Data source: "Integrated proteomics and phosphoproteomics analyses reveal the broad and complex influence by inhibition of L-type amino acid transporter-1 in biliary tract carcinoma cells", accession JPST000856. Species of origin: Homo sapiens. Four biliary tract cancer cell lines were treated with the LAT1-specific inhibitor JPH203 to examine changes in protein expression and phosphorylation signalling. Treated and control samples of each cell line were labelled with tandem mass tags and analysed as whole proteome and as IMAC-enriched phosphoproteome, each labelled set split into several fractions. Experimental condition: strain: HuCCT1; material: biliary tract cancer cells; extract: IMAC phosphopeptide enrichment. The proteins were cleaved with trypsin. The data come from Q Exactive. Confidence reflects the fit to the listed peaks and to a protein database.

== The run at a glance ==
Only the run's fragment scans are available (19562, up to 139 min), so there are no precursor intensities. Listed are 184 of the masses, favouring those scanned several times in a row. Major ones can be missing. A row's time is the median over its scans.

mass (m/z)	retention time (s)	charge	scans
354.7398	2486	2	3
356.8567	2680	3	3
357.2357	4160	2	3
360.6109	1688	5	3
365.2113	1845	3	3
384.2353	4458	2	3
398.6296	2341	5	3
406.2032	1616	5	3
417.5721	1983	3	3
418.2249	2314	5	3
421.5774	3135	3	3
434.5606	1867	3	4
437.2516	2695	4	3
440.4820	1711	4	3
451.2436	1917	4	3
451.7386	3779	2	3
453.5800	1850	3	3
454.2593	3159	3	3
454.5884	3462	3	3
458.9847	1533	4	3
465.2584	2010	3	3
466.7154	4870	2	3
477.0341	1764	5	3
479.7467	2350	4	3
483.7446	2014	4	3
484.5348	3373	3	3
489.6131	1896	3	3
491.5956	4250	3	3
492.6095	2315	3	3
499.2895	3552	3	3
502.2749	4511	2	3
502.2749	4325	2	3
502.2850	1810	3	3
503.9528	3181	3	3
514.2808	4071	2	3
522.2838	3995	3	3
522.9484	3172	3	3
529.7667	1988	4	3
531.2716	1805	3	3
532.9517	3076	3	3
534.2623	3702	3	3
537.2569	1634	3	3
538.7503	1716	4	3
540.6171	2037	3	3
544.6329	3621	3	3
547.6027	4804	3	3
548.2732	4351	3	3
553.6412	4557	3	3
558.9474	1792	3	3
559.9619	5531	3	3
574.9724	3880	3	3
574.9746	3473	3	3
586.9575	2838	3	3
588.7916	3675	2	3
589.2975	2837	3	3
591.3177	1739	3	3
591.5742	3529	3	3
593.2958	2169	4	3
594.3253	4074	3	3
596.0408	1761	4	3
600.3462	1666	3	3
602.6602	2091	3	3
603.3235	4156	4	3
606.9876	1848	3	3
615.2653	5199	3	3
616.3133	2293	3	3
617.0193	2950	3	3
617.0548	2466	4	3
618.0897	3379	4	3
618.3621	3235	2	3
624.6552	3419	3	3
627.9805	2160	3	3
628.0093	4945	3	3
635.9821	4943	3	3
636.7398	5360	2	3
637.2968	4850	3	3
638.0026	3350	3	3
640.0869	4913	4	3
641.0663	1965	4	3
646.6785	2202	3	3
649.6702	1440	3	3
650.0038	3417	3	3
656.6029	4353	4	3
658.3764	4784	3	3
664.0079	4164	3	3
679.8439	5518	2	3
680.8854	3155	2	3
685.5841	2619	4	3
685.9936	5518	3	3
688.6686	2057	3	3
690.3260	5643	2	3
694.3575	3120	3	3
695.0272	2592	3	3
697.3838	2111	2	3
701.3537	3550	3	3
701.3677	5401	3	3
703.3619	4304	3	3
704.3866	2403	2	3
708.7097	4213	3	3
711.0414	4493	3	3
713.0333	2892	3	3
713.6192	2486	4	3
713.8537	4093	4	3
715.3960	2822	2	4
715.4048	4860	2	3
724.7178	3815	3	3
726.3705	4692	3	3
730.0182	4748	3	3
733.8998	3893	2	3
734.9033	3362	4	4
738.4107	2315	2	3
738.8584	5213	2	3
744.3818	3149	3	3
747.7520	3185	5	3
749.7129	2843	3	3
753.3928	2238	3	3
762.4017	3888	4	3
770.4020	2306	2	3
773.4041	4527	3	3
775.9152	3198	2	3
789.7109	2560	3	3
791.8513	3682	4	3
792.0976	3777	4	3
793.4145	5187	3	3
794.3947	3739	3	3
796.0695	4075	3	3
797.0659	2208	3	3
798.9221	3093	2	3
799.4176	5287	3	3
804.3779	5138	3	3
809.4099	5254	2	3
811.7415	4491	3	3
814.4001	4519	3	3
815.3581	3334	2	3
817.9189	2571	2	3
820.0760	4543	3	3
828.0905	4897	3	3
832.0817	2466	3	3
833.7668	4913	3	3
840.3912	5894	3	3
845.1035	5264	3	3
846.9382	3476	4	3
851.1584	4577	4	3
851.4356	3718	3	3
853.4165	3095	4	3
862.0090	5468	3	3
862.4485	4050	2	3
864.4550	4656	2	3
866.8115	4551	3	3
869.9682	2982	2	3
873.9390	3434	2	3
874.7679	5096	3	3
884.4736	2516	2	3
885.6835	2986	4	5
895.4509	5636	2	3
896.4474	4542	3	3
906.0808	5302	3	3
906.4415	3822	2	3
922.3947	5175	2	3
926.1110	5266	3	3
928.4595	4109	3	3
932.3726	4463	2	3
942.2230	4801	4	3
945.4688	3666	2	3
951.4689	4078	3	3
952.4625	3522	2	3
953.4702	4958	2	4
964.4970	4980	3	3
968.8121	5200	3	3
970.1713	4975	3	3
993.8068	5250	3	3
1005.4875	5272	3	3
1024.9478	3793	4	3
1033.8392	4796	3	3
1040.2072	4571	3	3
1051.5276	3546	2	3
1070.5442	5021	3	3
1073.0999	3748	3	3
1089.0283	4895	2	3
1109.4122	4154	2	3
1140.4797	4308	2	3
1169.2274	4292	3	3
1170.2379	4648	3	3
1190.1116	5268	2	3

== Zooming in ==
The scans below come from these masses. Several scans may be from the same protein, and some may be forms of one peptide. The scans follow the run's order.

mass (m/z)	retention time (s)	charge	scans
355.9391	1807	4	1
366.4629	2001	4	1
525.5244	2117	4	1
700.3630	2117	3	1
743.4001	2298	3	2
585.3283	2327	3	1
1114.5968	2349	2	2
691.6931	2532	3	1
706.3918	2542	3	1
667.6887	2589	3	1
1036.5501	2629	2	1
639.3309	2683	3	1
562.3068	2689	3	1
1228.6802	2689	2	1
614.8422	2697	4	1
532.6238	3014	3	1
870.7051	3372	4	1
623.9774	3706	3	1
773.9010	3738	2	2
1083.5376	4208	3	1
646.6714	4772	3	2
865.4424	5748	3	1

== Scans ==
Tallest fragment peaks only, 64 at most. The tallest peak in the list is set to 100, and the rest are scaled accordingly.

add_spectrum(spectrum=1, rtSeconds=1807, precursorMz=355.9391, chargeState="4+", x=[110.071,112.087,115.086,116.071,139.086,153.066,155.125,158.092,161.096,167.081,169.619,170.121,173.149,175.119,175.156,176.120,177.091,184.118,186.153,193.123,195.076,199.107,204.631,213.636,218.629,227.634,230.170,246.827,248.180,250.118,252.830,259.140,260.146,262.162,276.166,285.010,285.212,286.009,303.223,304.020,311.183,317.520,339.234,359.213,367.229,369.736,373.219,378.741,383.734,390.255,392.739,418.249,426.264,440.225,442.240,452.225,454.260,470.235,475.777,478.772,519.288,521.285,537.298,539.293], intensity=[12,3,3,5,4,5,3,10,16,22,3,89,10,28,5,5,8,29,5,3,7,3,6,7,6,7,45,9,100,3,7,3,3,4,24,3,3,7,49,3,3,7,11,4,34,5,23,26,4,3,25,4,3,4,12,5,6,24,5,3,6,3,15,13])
Peptide: no peptide assigned

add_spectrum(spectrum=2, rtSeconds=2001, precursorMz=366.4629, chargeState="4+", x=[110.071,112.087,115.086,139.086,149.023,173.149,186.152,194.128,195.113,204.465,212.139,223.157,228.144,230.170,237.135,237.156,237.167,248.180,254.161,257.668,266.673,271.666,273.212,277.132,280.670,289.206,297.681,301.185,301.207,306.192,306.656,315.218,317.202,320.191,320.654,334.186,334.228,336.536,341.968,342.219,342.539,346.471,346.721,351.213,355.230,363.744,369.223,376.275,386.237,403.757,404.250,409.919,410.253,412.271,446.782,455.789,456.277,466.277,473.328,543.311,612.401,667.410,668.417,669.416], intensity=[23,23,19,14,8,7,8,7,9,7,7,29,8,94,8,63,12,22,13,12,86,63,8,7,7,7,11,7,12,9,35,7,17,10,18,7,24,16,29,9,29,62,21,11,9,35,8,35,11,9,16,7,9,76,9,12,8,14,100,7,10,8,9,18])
Peptide: (tmt)-SRS(ph)PPRPK(tmt)
Posterior probability: 0.99
Other possibilities: none in contention
Source protein: Splicing factor Cactin (CACTIN, Q8WUQ7)
Peak identities:
112.087 R-NH3 immonium
230.170 whole tag
237.156 b2^2
237.167 y2^2
271.666 b3-H3PO4^2
289.206 a1
315.218 y3^2
317.202 b1
320.191 b4-H3PO4^2
320.654 b3^2
341.968 precursor-H3PO4^4
342.219 precursor-H3PO4^4 13C
351.213 PPR internal
355.230 y4-NH3^2
363.744 y4^2
376.275 y1
403.757 y5-NH3^2
412.271 y5^2
446.782 y6-H3PO4^2
456.277 b2-NH3
473.328 y2
612.401 y3-NH3

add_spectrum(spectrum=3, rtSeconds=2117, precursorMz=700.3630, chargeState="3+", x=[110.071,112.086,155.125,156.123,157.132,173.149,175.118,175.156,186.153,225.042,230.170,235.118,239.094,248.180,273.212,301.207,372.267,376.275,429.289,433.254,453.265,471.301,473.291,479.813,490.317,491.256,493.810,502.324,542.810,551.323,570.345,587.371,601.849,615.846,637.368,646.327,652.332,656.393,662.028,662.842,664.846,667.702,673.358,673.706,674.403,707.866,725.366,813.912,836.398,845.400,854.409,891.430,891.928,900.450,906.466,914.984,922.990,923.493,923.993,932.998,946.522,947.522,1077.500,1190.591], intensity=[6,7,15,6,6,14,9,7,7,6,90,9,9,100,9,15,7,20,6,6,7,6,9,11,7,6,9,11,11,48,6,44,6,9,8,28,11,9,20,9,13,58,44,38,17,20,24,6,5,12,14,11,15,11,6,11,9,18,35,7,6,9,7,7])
Peptide: (tmt)-K(tmt)RNEDEDS(ph)PNK(tmt)
Posterior probability: 0.99
Other possibilities: none in contention
Source protein: Large ribosomal subunit protein eL31 (RPL31, P62899)
Peak identities:
112.086 R-NH3 immonium
230.170 whole tag
372.267 b2^2
376.275 y1
429.289 b3^2
473.291 y2-NH3
490.317 y2
493.810 b4^2
542.810 b5-NH3^2
551.323 b5^2
570.345 y3-NH3
587.371 y3
615.846 b6^2
656.393 y4-H3PO4
664.846 b7-NH3^2
667.702 precursor-H3PO4^3
673.358 b7^2
707.866 b8-H3PO4^2

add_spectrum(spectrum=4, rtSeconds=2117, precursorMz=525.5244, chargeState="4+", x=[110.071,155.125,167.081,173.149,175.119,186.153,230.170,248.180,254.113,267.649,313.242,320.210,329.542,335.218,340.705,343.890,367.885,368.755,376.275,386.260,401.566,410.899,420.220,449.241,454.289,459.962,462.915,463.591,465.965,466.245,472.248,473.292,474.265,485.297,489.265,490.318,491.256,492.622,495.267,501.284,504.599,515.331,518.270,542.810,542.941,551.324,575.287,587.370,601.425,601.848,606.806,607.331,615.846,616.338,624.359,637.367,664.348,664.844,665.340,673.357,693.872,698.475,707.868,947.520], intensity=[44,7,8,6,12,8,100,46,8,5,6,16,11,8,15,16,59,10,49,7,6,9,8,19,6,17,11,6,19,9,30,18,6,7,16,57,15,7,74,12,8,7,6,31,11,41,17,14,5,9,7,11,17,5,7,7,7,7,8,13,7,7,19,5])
Same neutral mass as scan 3, at another charge and at about the same time. The peaks in common include that scan's b5^2, b6^2, b7^2, y1, y2 and y3.
Peptide: (tmt)-K(tmt)RNEDEDS(ph)PNK(tmt)
Posterior probability: 0.99
Other possibilities: none in contention
Source protein: Large ribosomal subunit protein eL31 (RPL31, P62899)
Peak identities:
230.170 whole tag
329.542 b4^3
367.885 b5^3
376.275 y1
410.899 b6^3
449.241 b7^3
473.292 y2-NH3
485.297 b4-NH3^2
490.318 y2
542.810 b5-NH3^2
551.324 b5^2
587.370 y3
607.331 b6-NH3^2
615.846 b6^2
664.348 b7-H2O^2
664.844 b7-NH3^2
665.340 b7-NH3^2 13C
673.357 b7^2
707.868 b8-H3PO4^2

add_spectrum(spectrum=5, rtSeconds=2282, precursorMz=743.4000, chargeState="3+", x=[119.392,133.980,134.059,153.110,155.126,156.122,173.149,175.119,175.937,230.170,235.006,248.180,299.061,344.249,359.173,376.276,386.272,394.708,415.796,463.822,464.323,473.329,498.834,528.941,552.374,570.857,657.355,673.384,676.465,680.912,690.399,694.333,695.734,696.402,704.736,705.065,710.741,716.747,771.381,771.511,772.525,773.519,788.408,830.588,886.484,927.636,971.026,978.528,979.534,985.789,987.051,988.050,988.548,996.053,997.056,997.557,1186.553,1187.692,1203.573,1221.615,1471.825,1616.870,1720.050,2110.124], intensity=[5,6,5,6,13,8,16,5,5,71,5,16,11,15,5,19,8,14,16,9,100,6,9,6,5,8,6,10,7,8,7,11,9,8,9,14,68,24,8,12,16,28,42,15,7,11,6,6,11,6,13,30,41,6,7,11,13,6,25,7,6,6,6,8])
Peptide: (tmt)-RASEDTTSGS(ph)PPK(tmt)K(tmt)
Posterior probability: 0.90
Other possibilities: (tmt)-RASEDTTS(ph)GSPPK(tmt)K(tmt) (0.05)
Same sequence; the site is what is uncertain.
Source protein: Apoptosis inhibitor 5 (API5, Q9BZZ5)
Peak identities (first sequence):
230.170 whole tag
376.276 y1
386.272 b1
394.708 b5^2
415.796 y3^2
464.323 y4^2
498.834 y5-H3PO4^2
552.374 PPK(tmt) internal
570.857 y7-H3PO4^2
673.384 b4
710.741 precursor-H3PO4^3
771.381 b5-NH3
788.408 b5
830.588 y3
927.636 y4
1203.573 b10-H3PO4

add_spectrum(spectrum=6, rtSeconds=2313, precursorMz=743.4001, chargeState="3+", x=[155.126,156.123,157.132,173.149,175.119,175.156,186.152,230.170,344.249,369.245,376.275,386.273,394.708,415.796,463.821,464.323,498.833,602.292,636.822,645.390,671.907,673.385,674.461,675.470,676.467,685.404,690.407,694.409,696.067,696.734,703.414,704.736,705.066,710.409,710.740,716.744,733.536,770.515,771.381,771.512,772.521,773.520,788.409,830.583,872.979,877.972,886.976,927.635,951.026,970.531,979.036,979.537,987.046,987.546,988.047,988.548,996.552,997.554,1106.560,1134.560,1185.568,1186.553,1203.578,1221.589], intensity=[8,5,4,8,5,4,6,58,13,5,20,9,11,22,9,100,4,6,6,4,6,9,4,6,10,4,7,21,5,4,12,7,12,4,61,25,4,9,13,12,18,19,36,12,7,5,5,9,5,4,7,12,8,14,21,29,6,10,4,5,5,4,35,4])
The same precursor as scan 5. Recurring here: that scan's b4, b5, b5^2, y1, y3, y3^2, y4 and y4^2.
Peptide: (tmt)-RASEDTTSGS(ph)PPK(tmt)K(tmt)
Posterior probability: 0.98
Other possibilities: none in contention
Source protein: Apoptosis inhibitor 5 (API5, Q9BZZ5)
Peak identities:
230.170 whole tag
376.275 y1
386.273 b1
394.708 b5^2
415.796 y3^2
464.323 y4^2
498.833 y5-H3PO4^2
602.292 b10-H3PO4^2
645.390 a4
671.907 y9-H3PO4^2
673.385 b4
710.740 precursor-H3PO4^3
733.536 y2
771.381 b5-NH3
788.409 b5
830.583 y3
872.979 y13-H3PO4^2
877.972 b13-H3PO4^2
927.635 y4
1106.560 a9
1134.560 b9
1203.578 b10-H3PO4

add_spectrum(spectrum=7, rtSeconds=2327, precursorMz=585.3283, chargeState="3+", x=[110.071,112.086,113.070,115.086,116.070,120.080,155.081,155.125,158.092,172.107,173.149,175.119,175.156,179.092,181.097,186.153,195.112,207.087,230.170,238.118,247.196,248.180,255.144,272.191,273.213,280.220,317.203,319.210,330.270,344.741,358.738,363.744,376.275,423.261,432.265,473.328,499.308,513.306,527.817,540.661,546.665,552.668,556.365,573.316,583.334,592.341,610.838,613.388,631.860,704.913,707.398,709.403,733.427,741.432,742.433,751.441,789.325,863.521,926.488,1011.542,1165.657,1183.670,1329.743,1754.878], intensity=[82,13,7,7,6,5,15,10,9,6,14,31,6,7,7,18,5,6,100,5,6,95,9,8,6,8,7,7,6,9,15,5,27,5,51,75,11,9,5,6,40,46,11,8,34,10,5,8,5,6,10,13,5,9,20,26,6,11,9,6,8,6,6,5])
Peptide: (tmt)-K(tmt)EET(ph)PGTPK(tmt)
Posterior probability: 0.60
Other possibilities: (tmt)-K(tmt)EETPGT(ph)PK(tmt) (0.35)
Same sequence; the site is what is uncertain.
Source protein: Translocation protein SEC62 (SEC62, Q99442)
Peak identities (first sequence):
230.170 whole tag
358.738 b2^2
376.275 y1
423.261 b3^2
473.328 y2
513.306 b5-H3PO4^2
552.668 precursor-H3PO4^3
556.365 y3-H2O
592.341 b7-H3PO4^2
613.388 y4-H2O
1183.670 b7-H3PO4

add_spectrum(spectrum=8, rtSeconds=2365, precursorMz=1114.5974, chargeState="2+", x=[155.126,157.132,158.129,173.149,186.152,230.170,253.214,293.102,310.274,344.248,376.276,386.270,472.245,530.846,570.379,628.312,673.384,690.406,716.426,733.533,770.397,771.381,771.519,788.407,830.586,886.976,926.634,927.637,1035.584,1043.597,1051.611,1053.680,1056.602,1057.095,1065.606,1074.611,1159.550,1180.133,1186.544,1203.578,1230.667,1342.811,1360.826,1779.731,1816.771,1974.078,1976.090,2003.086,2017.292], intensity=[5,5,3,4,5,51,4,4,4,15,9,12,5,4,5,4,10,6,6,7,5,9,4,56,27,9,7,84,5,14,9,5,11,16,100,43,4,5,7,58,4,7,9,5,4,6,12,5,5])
Same neutral mass as scan 6, in a different charge state. Recurring here: that scan's b1, b4, b5, y1, y2, y3 and y4.
Peptide: (tmt)-RASEDTTSGS(ph)PPK(tmt)K(tmt)
Posterior probability: 0.90
Other possibilities: none in contention
Source protein: Apoptosis inhibitor 5 (API5, Q9BZZ5)
Peak identities:
230.170 whole tag
376.276 y1
386.270 b1
673.384 b4
733.533 y2
770.397 b5-H2O
771.381 b5-NH3
788.407 b5
830.586 y3
927.637 y4
1053.680 y6-H3PO4
1065.606 precursor-H3PO4^2
1203.578 b10-H3PO4
1342.811 y9-H3PO4

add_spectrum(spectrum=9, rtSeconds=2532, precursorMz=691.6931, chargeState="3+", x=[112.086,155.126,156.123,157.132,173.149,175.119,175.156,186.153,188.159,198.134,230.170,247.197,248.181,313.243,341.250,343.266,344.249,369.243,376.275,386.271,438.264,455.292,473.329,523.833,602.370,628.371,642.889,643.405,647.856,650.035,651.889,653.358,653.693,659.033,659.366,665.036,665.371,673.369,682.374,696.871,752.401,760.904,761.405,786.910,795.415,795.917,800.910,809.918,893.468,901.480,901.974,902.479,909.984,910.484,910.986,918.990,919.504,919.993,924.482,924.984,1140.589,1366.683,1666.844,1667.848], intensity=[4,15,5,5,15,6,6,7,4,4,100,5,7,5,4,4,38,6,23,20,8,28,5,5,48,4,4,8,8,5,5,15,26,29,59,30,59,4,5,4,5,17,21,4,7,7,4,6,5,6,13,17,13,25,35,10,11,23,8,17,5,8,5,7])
Peptide: (tmt)-RS(ph)PESC(cam)SK(tmt)PEK(tmt) picked at isotope +1
Posterior probability: 0.40
Other possibilities: (tmt)-RSPES(ph)C(cam)SK(tmt)PEK(tmt) picked at isotope +1 (0.10); other (0.50)
Same sequence; the site is what is uncertain.
Source protein: Protein ENL (MLLT1, Q03111), if the peptide is right
Peak identities (first sequence):
112.086 R-NH3 immonium
230.170 whole tag
376.275 y1
386.271 b1
455.292 b2-H3PO4
523.833 y5^2
602.370 y3

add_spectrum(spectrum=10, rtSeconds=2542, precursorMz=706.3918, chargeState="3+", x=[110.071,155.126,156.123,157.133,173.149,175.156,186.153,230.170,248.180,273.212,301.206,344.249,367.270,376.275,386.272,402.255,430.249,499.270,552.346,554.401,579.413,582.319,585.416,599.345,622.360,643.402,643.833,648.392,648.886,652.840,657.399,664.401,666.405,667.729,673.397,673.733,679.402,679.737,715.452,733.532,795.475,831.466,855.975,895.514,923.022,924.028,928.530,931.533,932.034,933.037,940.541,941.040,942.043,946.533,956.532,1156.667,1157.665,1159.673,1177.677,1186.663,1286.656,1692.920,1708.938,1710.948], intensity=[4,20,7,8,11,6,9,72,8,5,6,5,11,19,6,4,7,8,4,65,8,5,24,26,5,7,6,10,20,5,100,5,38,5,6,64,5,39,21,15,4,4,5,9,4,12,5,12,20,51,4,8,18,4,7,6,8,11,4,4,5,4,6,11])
Peptide: (tmt)-AES(ph)GK(tmt)EEDK(tmt)K(tmt)
Posterior probability: 0.99
Other possibilities: none in contention
Source protein: Translocation protein SEC62 (SEC62, Q99442)
Peak identities:
230.170 whole tag
273.212 a1
301.206 b1
367.270 y2^2
376.275 y1
402.255 a2
430.249 b2
499.270 b3-H3PO4
643.833 b8-H3PO4^2
673.733 precursor-H3PO4^3
733.532 y2
795.475 y8-H3PO4^2
1286.656 b8-H3PO4

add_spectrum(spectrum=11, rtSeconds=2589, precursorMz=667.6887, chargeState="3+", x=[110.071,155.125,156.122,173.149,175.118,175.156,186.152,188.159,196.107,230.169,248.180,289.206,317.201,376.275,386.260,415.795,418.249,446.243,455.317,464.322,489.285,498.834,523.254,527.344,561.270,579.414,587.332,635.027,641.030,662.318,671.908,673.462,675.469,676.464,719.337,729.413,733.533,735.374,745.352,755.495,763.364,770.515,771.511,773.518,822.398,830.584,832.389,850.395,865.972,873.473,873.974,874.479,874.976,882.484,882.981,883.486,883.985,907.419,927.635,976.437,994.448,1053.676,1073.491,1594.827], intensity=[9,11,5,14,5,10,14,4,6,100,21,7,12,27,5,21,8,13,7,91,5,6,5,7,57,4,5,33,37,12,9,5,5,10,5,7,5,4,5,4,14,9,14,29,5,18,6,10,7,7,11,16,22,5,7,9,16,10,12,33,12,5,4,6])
Against scan 5, the neutral mass is about 227.13 Da lighter. Shared peaks include scan 5's y1, y3, y3^2, y4 and y4^2. Moved by the same mass: scan 5's b4 to 446.243 (b2 here), b5 to 561.270 (b3 here).
Peptide: (tmt)-SEDTTSGS(ph)PPK(tmt)K(tmt)
Posterior probability: 0.99
Other possibilities: none in contention
Source protein: Apoptosis inhibitor 5 (API5, Q9BZZ5)
Peak identities:
230.169 whole tag
289.206 a1
317.201 b1
376.275 y1
415.795 y3^2
418.249 a2
446.243 b2
455.317 PK(tmt) internal
464.322 y4^2
498.834 y5-H3PO4^2
527.344 y6-H3PO4^2
561.270 b3
635.027 precursor-H3PO4^3
662.318 b4
671.908 y9-H3PO4^2
729.413 y10-H3PO4^2
733.533 y2
735.374 a5
745.352 b5-H2O
763.364 b5
822.398 a6
830.584 y3
832.389 b6-H2O
850.395 b6
907.419 b7
927.635 y4
976.437 b8-H3PO4
1053.676 y6-H3PO4
1073.491 b9-H3PO4

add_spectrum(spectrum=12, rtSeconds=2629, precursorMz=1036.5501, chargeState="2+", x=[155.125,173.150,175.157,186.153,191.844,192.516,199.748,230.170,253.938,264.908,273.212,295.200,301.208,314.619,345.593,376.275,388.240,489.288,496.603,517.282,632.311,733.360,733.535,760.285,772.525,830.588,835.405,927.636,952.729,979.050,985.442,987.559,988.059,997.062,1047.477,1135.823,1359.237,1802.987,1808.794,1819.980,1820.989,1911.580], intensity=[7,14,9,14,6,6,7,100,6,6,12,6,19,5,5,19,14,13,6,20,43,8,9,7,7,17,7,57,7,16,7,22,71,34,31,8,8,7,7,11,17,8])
Compared with scan 11, this peptide measures about 71.04 Da heavier. The peaks in common include scan 11's y1, y2, y3 and y4. Shifted by that mass: scan 11's b1 to 388.240 (b2 here), b2 to 517.282 (b3 here), b3 to 632.311 (b4 here), b4 to 733.360 (b5 here).
Peptide: (tmt)-ASEDTTSGS(ph)PPK(tmt)K(tmt)
Posterior probability: 0.80
Other possibilities: (tmt)-ASEDTT(ph)SGSPPK(tmt)K(tmt) (0.10); (tmt)-ASEDTTS(ph)GSPPK(tmt)K(tmt) (0.10)
Same sequence; the site is what is uncertain.
Source protein: Apoptosis inhibitor 5 (API5, Q9BZZ5)
Peak identities (first sequence):
230.170 whole tag
273.212 a1
301.208 b1
376.275 y1
388.240 b2
489.288 a3
517.282 b3
632.311 b4
733.360 b5
733.535 y2
830.588 y3
927.636 y4
987.559 precursor-H3PO4^2
1047.477 b9-H3PO4

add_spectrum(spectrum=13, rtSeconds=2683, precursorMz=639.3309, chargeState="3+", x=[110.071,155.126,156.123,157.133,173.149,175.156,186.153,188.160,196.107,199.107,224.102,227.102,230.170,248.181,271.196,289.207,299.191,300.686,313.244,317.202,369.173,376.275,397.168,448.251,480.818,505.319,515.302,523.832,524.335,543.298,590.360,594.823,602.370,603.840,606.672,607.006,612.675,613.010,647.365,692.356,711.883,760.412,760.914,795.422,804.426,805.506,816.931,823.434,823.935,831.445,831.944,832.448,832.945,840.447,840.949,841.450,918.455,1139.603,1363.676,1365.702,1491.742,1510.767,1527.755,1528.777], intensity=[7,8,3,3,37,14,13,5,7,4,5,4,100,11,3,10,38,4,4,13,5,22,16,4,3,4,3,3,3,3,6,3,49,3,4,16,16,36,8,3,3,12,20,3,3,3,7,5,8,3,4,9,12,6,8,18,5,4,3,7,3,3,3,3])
Peptide: (tmt)-S(ph)PESC(cam)SK(tmt)PEK(tmt)
Posterior probability: 0.98
Other possibilities: none in contention
Source protein: Protein ENL (MLLT1, Q03111)
Peak identities:
230.170 whole tag
369.173 a1
376.275 y1
397.168 b1
505.319 y2
523.832 y5^2
524.335 y5^2 13C
602.370 y3
606.672 precursor-H3PO4^3
647.365 y7^2
711.883 y8^2
760.412 y9^2
760.914 y9^2 13C

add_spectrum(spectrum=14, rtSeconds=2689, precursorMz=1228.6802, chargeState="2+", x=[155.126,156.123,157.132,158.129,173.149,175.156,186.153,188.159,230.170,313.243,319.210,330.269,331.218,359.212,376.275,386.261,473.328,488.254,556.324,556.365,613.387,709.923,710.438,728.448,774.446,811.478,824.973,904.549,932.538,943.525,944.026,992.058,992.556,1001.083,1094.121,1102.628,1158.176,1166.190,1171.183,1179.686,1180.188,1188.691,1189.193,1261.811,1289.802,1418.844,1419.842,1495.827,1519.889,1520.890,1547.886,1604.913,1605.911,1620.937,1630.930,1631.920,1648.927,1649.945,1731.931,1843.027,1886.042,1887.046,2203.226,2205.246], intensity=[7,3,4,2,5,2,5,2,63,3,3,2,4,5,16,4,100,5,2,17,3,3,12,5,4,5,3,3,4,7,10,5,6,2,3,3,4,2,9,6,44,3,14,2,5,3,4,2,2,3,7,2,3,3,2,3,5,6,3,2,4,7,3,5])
Peptide: (tmt)-EESK(tmt)K(tmt)EETPGT(ph)PK(tmt)
Posterior probability: 0.98
Other possibilities: none in contention
Source protein: Translocation protein SEC62 (SEC62, Q99442)
Peak identities:
230.170 whole tag
331.218 a1
359.212 b1
376.275 y1
473.328 y2
488.254 b2
556.365 y3-H3PO4
613.387 y4-H3PO4
709.923 b6^2
710.438 y5-H3PO4
774.446 b7^2
824.973 b8^2
904.549 a4
932.538 b4
943.525 b11-H3PO4^2
944.026 b11-H3PO4^2 13C
992.058 b12-H3PO4^2
992.556 b12-H3PO4^2 13C
1179.686 precursor-H3PO4^2
1261.811 a5
1289.802 b5
1418.844 b6
1419.842 b6 13C
1519.889 a7
1520.890 a7 13C
1547.886 b7
1620.937 a8
1630.930 b8-H2O
1631.920 b8-NH3
1648.927 b8
1886.042 b11-H3PO4
1887.046 b11-H3PO4 13C

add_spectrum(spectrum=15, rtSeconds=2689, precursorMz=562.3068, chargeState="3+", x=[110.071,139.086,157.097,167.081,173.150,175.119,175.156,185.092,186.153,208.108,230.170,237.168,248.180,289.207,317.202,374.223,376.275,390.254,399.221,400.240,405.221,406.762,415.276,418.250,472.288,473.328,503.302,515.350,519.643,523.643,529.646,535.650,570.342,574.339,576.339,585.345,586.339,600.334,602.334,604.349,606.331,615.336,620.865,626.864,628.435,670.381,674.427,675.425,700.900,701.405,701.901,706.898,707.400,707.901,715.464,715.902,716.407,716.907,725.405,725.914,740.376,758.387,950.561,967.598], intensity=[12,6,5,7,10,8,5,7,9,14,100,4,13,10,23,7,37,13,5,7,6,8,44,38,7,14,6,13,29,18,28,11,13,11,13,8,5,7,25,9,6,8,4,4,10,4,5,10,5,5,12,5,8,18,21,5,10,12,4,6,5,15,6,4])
Peptide: (tmt)-STPSSS(ph)PSLRK(tmt)
Posterior probability: 0.80
Other possibilities: (tmt)-STPSS(ph)SPSLRK(tmt) (0.20)
Same sequence; the site is what is uncertain.
Source protein: Protein Aster-A (GRAMD1A, Q96CP6)
Peak identities (first sequence):
230.170 whole tag
289.207 a1
317.202 b1
376.275 y1
390.254 a2
400.240 b2-H2O
406.762 y5-NH3^2
415.276 y5^2
418.250 b2
515.350 y2-NH3
529.646 precursor-H3PO4^3
574.339 a4
585.345 y9-H3PO4^2
602.334 b4
606.331 b10-H3PO4^2
628.435 y3-NH3
715.464 y4-NH3
758.387 b6-H3PO4

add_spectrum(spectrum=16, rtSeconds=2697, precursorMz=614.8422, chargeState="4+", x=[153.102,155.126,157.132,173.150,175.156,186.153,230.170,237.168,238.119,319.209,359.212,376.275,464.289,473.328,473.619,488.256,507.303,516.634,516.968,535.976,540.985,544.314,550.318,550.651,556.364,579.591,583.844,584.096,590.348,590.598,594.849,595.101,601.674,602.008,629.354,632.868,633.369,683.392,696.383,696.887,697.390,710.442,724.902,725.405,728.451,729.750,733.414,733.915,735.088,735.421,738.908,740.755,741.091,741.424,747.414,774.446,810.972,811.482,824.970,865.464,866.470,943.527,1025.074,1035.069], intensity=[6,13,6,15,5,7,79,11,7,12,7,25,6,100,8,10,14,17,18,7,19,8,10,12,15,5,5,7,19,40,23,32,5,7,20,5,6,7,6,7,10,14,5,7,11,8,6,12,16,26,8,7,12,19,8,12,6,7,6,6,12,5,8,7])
The same neutral mass as scan 14, at another charge and at about the same time. Shared peaks include scan 14's b1, b2, b7^2, b8^2, y1 and y2.
Peptide: (tmt)-EESK(tmt)K(tmt)EETPGT(ph)PK(tmt)
Posterior probability: 0.90
Other possibilities: (tmt)-EESK(tmt)K(tmt)EET(ph)PGTPK(tmt) (0.10)
Same sequence; the site is what is uncertain.
Source protein: Translocation protein SEC62 (SEC62, Q99442)
Peak identities (first sequence):
230.170 whole tag
237.168 y2^2
359.212 b1
376.275 y1
473.328 y2
473.619 b6^3
488.256 b2
516.634 b7^3
516.968 b7^3 13C
550.318 b8^3
550.651 b8^3 13C
556.364 y3-H3PO4
590.348 precursor-H3PO4^4
590.598 precursor-H3PO4^4 13C
601.674 b10^3
602.008 b10^3 13C
710.442 y5-H3PO4
774.446 b7^2
811.482 y6-H3PO4
824.970 b8^2
943.527 b11-H3PO4^2

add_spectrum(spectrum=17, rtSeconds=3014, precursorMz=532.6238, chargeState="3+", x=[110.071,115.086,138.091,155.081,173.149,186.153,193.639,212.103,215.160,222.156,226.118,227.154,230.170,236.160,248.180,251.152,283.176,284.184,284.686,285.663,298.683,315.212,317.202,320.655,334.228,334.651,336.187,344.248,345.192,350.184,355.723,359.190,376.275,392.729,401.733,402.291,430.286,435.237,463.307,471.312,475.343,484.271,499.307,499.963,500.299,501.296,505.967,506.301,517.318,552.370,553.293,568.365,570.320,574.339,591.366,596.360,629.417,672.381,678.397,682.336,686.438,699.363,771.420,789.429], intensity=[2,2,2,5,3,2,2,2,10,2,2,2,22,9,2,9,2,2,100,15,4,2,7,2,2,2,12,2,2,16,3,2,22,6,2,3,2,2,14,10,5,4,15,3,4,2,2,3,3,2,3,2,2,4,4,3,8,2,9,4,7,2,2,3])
Peptide: (tmt)-RDS(ph)ELGPGVK(tmt)
Posterior probability: 0.99
Other possibilities: none in contention
Source protein: Formin-like protein 1 (FMNL1, O95466)
Peak identities:
193.639 b1^2
212.103 GPG internal
230.170 whole tag
251.152 b2^2
285.663 b3-H3PO4^2
315.212 y4^2
334.651 b3^2
350.184 b4-H3PO4^2
376.275 y1
435.237 b6-H3PO4^2
475.343 y2
484.271 b2-NH3
499.963 precursor-H3PO4^3
500.299 precursor-H3PO4^3 13C
501.296 b2
570.320 b3-H3PO4
629.417 y4
686.438 y5
699.363 b4-H3PO4

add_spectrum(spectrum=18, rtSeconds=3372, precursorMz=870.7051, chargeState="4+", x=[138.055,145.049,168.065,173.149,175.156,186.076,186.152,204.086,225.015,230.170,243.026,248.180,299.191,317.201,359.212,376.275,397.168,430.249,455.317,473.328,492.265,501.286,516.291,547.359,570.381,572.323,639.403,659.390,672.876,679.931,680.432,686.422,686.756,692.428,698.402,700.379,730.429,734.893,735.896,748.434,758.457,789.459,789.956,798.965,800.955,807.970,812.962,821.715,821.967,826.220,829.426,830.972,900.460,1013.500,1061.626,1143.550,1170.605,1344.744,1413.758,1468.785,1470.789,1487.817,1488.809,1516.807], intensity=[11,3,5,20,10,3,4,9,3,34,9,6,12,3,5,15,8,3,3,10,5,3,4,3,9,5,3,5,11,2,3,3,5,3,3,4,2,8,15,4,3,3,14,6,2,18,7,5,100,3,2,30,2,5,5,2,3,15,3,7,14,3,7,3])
Peptide: (tmt)-EAAAQEAGADT(ph)PGK(tmt)GEPPAPK(tmt)S(ph)PPK(tmt) picked at isotope +2
Posterior probability: 0.99
Other possibilities: none in contention
Source protein: Formin-like protein 1 (FMNL1, O95466)
Peak identities:
230.170 whole tag
359.212 b1
376.275 y1
430.249 b2
455.317 y2-H2O
473.328 y2
501.286 b3
547.359 y6-H3PO4^2
570.381 y3
572.323 b4
639.403 y4-H3PO4
679.931 y9-H3PO4^2
680.432 y9-H3PO4^2 13C
698.402 PGK(tmt)GE internal
700.379 b5
829.426 b6
900.460 b7
1143.550 b10

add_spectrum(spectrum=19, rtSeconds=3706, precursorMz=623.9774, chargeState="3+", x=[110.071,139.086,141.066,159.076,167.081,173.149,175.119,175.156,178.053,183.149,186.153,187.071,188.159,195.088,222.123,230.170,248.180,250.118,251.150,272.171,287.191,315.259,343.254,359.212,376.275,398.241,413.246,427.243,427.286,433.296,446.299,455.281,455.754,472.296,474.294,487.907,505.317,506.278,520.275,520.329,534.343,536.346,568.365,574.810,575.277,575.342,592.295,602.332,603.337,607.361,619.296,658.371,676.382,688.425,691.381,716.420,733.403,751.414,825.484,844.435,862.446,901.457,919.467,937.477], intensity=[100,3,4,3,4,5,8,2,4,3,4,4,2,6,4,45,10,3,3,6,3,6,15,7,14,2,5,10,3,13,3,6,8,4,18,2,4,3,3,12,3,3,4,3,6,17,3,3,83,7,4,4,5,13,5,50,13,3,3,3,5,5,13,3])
Peptide: (tmt)-LMELHGEGS(ph)SSGK(tmt)
Posterior probability: 0.90
Other possibilities: (tmt)-LMELHGEGSS(ph)SGK(tmt) (0.05)
Same sequence; the site is what is uncertain.
Source protein: Small ribosomal subunit protein eS1 (RPS3A, P61247)
Peak identities (first sequence):
110.071 H immonium
159.076 GE-CO internal
187.071 GE internal
195.088 HG internal
230.170 whole tag
251.150 LH internal
315.259 a1
343.254 b1
376.275 y1
427.243 b5^2
433.296 y2
446.299 a2
455.754 b6^2
474.294 b2
520.275 b7^2
520.329 y3
575.342 a3
603.337 b3
607.361 y4
676.382 y5-H3PO4
688.425 a4
716.420 b4
733.403 y6-H3PO4
862.446 y7-H3PO4
919.467 y8-H3PO4

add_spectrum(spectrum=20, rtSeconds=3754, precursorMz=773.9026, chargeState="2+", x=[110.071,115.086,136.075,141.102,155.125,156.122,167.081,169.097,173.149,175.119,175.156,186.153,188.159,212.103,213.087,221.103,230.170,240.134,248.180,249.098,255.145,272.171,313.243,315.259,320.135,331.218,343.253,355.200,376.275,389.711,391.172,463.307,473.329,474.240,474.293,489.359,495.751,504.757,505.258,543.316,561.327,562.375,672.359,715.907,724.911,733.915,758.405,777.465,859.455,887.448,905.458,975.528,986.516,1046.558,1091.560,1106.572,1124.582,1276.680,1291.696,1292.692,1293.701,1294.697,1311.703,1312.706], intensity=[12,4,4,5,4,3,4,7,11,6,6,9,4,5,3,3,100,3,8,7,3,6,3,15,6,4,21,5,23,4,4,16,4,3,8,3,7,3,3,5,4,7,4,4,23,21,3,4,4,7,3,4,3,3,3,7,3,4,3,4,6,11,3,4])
Peptide: none found

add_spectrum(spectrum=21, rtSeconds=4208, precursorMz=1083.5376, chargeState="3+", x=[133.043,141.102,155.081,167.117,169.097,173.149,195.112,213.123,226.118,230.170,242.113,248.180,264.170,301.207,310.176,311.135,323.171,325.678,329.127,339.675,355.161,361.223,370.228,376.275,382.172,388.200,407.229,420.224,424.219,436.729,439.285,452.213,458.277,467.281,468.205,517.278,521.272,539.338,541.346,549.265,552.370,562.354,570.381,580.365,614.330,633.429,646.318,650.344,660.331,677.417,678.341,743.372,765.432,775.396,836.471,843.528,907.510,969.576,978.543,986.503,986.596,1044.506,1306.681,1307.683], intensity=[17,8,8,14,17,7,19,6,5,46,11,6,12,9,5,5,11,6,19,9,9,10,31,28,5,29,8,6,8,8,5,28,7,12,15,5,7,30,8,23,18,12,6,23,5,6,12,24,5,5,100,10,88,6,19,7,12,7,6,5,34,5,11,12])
Peptide: (tmt)-AS(ph)PLPPPPPPPGAEPAC(cam)PGSSAAAPEYK(tmt)
Posterior probability: 0.90
Other possibilities: none in contention
Source protein: Putative RNA-binding protein 15B (RBM15B, Q8NDT2)
Peak identities:
133.043 C(cam) immonium
141.102 PA-CO internal
155.081 PG internal
167.117 PP-CO internal
169.097 PA internal
195.112 PP internal
226.118 PGA internal
230.170 whole tag
242.113 PGS internal
301.207 b1
323.171 PPGA internal
329.127 PAC(cam) internal
355.161 PGAE internal
370.228 b2-H3PO4
376.275 y1
420.224 PPPGA internal
452.213 PPGAE internal
467.281 b3-H3PO4
468.205 b2
517.278 PPPPGA internal
539.338 y2
549.265 PPPGAE internal
580.365 b4-H3PO4
650.344 a4
660.331 b4-H2O
677.417 b5-H3PO4
678.341 b4
765.432 y4
775.396 b5
836.471 y5
907.510 y6
978.543 y7
1306.681 y11
1307.683 y11 13C

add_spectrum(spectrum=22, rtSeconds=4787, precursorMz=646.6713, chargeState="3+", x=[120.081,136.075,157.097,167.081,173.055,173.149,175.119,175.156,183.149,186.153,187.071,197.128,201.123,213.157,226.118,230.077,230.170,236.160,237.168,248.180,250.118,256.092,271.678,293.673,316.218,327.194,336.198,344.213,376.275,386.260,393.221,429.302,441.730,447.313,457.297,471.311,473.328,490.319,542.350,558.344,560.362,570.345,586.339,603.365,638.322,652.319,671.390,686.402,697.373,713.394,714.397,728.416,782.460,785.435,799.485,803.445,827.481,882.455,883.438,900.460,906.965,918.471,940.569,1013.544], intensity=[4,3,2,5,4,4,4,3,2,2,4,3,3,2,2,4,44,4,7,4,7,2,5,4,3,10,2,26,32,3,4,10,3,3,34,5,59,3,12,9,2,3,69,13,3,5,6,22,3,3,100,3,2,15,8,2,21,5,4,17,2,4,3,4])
Peptide: no peptide assigned

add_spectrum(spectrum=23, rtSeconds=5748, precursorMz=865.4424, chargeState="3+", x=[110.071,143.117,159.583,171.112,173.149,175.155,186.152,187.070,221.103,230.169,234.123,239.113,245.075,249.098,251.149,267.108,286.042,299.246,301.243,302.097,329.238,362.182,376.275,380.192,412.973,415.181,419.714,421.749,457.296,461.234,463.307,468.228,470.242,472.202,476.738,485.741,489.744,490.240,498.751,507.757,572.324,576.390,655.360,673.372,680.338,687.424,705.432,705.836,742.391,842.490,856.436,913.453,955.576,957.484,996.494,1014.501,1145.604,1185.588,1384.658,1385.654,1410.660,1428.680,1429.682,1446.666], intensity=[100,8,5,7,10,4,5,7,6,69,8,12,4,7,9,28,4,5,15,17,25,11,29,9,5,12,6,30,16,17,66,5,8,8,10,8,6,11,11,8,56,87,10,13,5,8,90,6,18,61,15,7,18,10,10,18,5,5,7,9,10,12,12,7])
Peptide: (tmt)-VQDTS(ph)NTGLGEDIIHQLSK(tmt) picked at isotope +1
Posterior probability: 0.75
Other possibilities: (tmt)-VQDTSNT(ph)GLGEDIIHQLSK(tmt) picked at isotope +1 (0.20)
Same sequence; the site is what is uncertain.
Source protein: WD repeat-containing protein 75 (WDR75, Q8IWA0)
Peak identities (first sequence):
110.071 H immonium
143.117 GL-CO internal
171.112 GL internal
187.070 GE internal
230.169 whole tag
245.075 ED internal
251.149 IH internal
301.243 a1
302.097 GED internal
329.238 b1
376.275 y1
415.181 LGED internal
457.296 b2
463.307 y2
572.324 b3
576.390 y3
655.360 b4-H2O
673.372 b4
687.424 y4-NH3
742.391 b5-H3PO4
856.436 b6-H3PO4
957.484 b7-H3PO4
1014.501 b8-H3PO4
1428.680 b12-H3PO4
1429.682 b12-H3PO4 13C

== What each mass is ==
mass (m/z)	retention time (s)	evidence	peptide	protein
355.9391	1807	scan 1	unknown	-
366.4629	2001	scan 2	(tmt)-SRS(ph)PPRPK(tmt)	CACTIN
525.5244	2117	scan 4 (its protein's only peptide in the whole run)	(tmt)-K(tmt)RNEDEDS(ph)PNK(tmt)	RPL31 (rests on one peptide)
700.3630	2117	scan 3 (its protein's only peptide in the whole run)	(tmt)-K(tmt)RNEDEDS(ph)PNK(tmt)	RPL31 (rests on one peptide)
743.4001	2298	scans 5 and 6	(tmt)-RASEDTTSGS(ph)PPK(tmt)K(tmt)	API5
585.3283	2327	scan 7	(tmt)-K(tmt)EET(ph)PGTPK(tmt) (site uncertain)	SEC62
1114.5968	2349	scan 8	(tmt)-RASEDTTSGS(ph)PPK(tmt)K(tmt)	API5
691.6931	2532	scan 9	(tmt)-RS(ph)PESC(cam)SK(tmt)PEK(tmt) picked at isotope +1 (only a guess)	MLLT1, if the peptide is right
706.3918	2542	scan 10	(tmt)-AES(ph)GK(tmt)EEDK(tmt)K(tmt)	SEC62
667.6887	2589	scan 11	(tmt)-SEDTTSGS(ph)PPK(tmt)K(tmt)	API5
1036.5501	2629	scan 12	(tmt)-ASEDTTSGS(ph)PPK(tmt)K(tmt) (site uncertain)	API5
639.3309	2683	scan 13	(tmt)-S(ph)PESC(cam)SK(tmt)PEK(tmt)	MLLT1
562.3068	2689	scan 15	(tmt)-STPSSS(ph)PSLRK(tmt) (site uncertain)	GRAMD1A
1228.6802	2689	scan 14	(tmt)-EESK(tmt)K(tmt)EETPGT(ph)PK(tmt)	SEC62
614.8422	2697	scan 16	(tmt)-EESK(tmt)K(tmt)EETPGT(ph)PK(tmt) (site uncertain)	SEC62
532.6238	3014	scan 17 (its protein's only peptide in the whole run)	(tmt)-RDS(ph)ELGPGVK(tmt)	FMNL1 (rests on one peptide)
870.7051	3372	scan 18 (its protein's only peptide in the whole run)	(tmt)-EAAAQEAGADT(ph)PGK(tmt)GEPPAPK(tmt)S(ph)PPK(tmt) picked at isotope +2	FMNL1 (rests on one peptide)
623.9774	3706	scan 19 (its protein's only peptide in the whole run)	(tmt)-LMELHGEGS(ph)SSGK(tmt) (site uncertain)	RPS3A (rests on one peptide)
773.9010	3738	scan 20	unknown	-
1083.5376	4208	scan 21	(tmt)-AS(ph)PLPPPPPPPGAEPAC(cam)PGSSAAAPEYK(tmt)	RBM15B
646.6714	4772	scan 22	unknown	-
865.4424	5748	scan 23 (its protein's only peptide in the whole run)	(tmt)-VQDTS(ph)NTGLGEDIIHQLSK(tmt) picked at isotope +1 (site uncertain)	WDR75 (rests on one peptide)

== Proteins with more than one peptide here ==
- Scans 5, 6, 8, 11 and 12: 3 peptides of Apoptosis inhibitor 5 (API5, Q9BZZ5). These scans cover residues 455-468 of its 524 residues.
- Scans 7, 10, 14 and 16: 3 peptides of Translocation protein SEC62 (SEC62, Q99442). These scans cover residues 115-124 and 148-160 of its 399 residues.
- Scans 17 and 18: 2 peptides of Formin-like protein 1 (FMNL1, O95466). These scans cover residues 622-631 and 1010-1034 of its 1100 residues.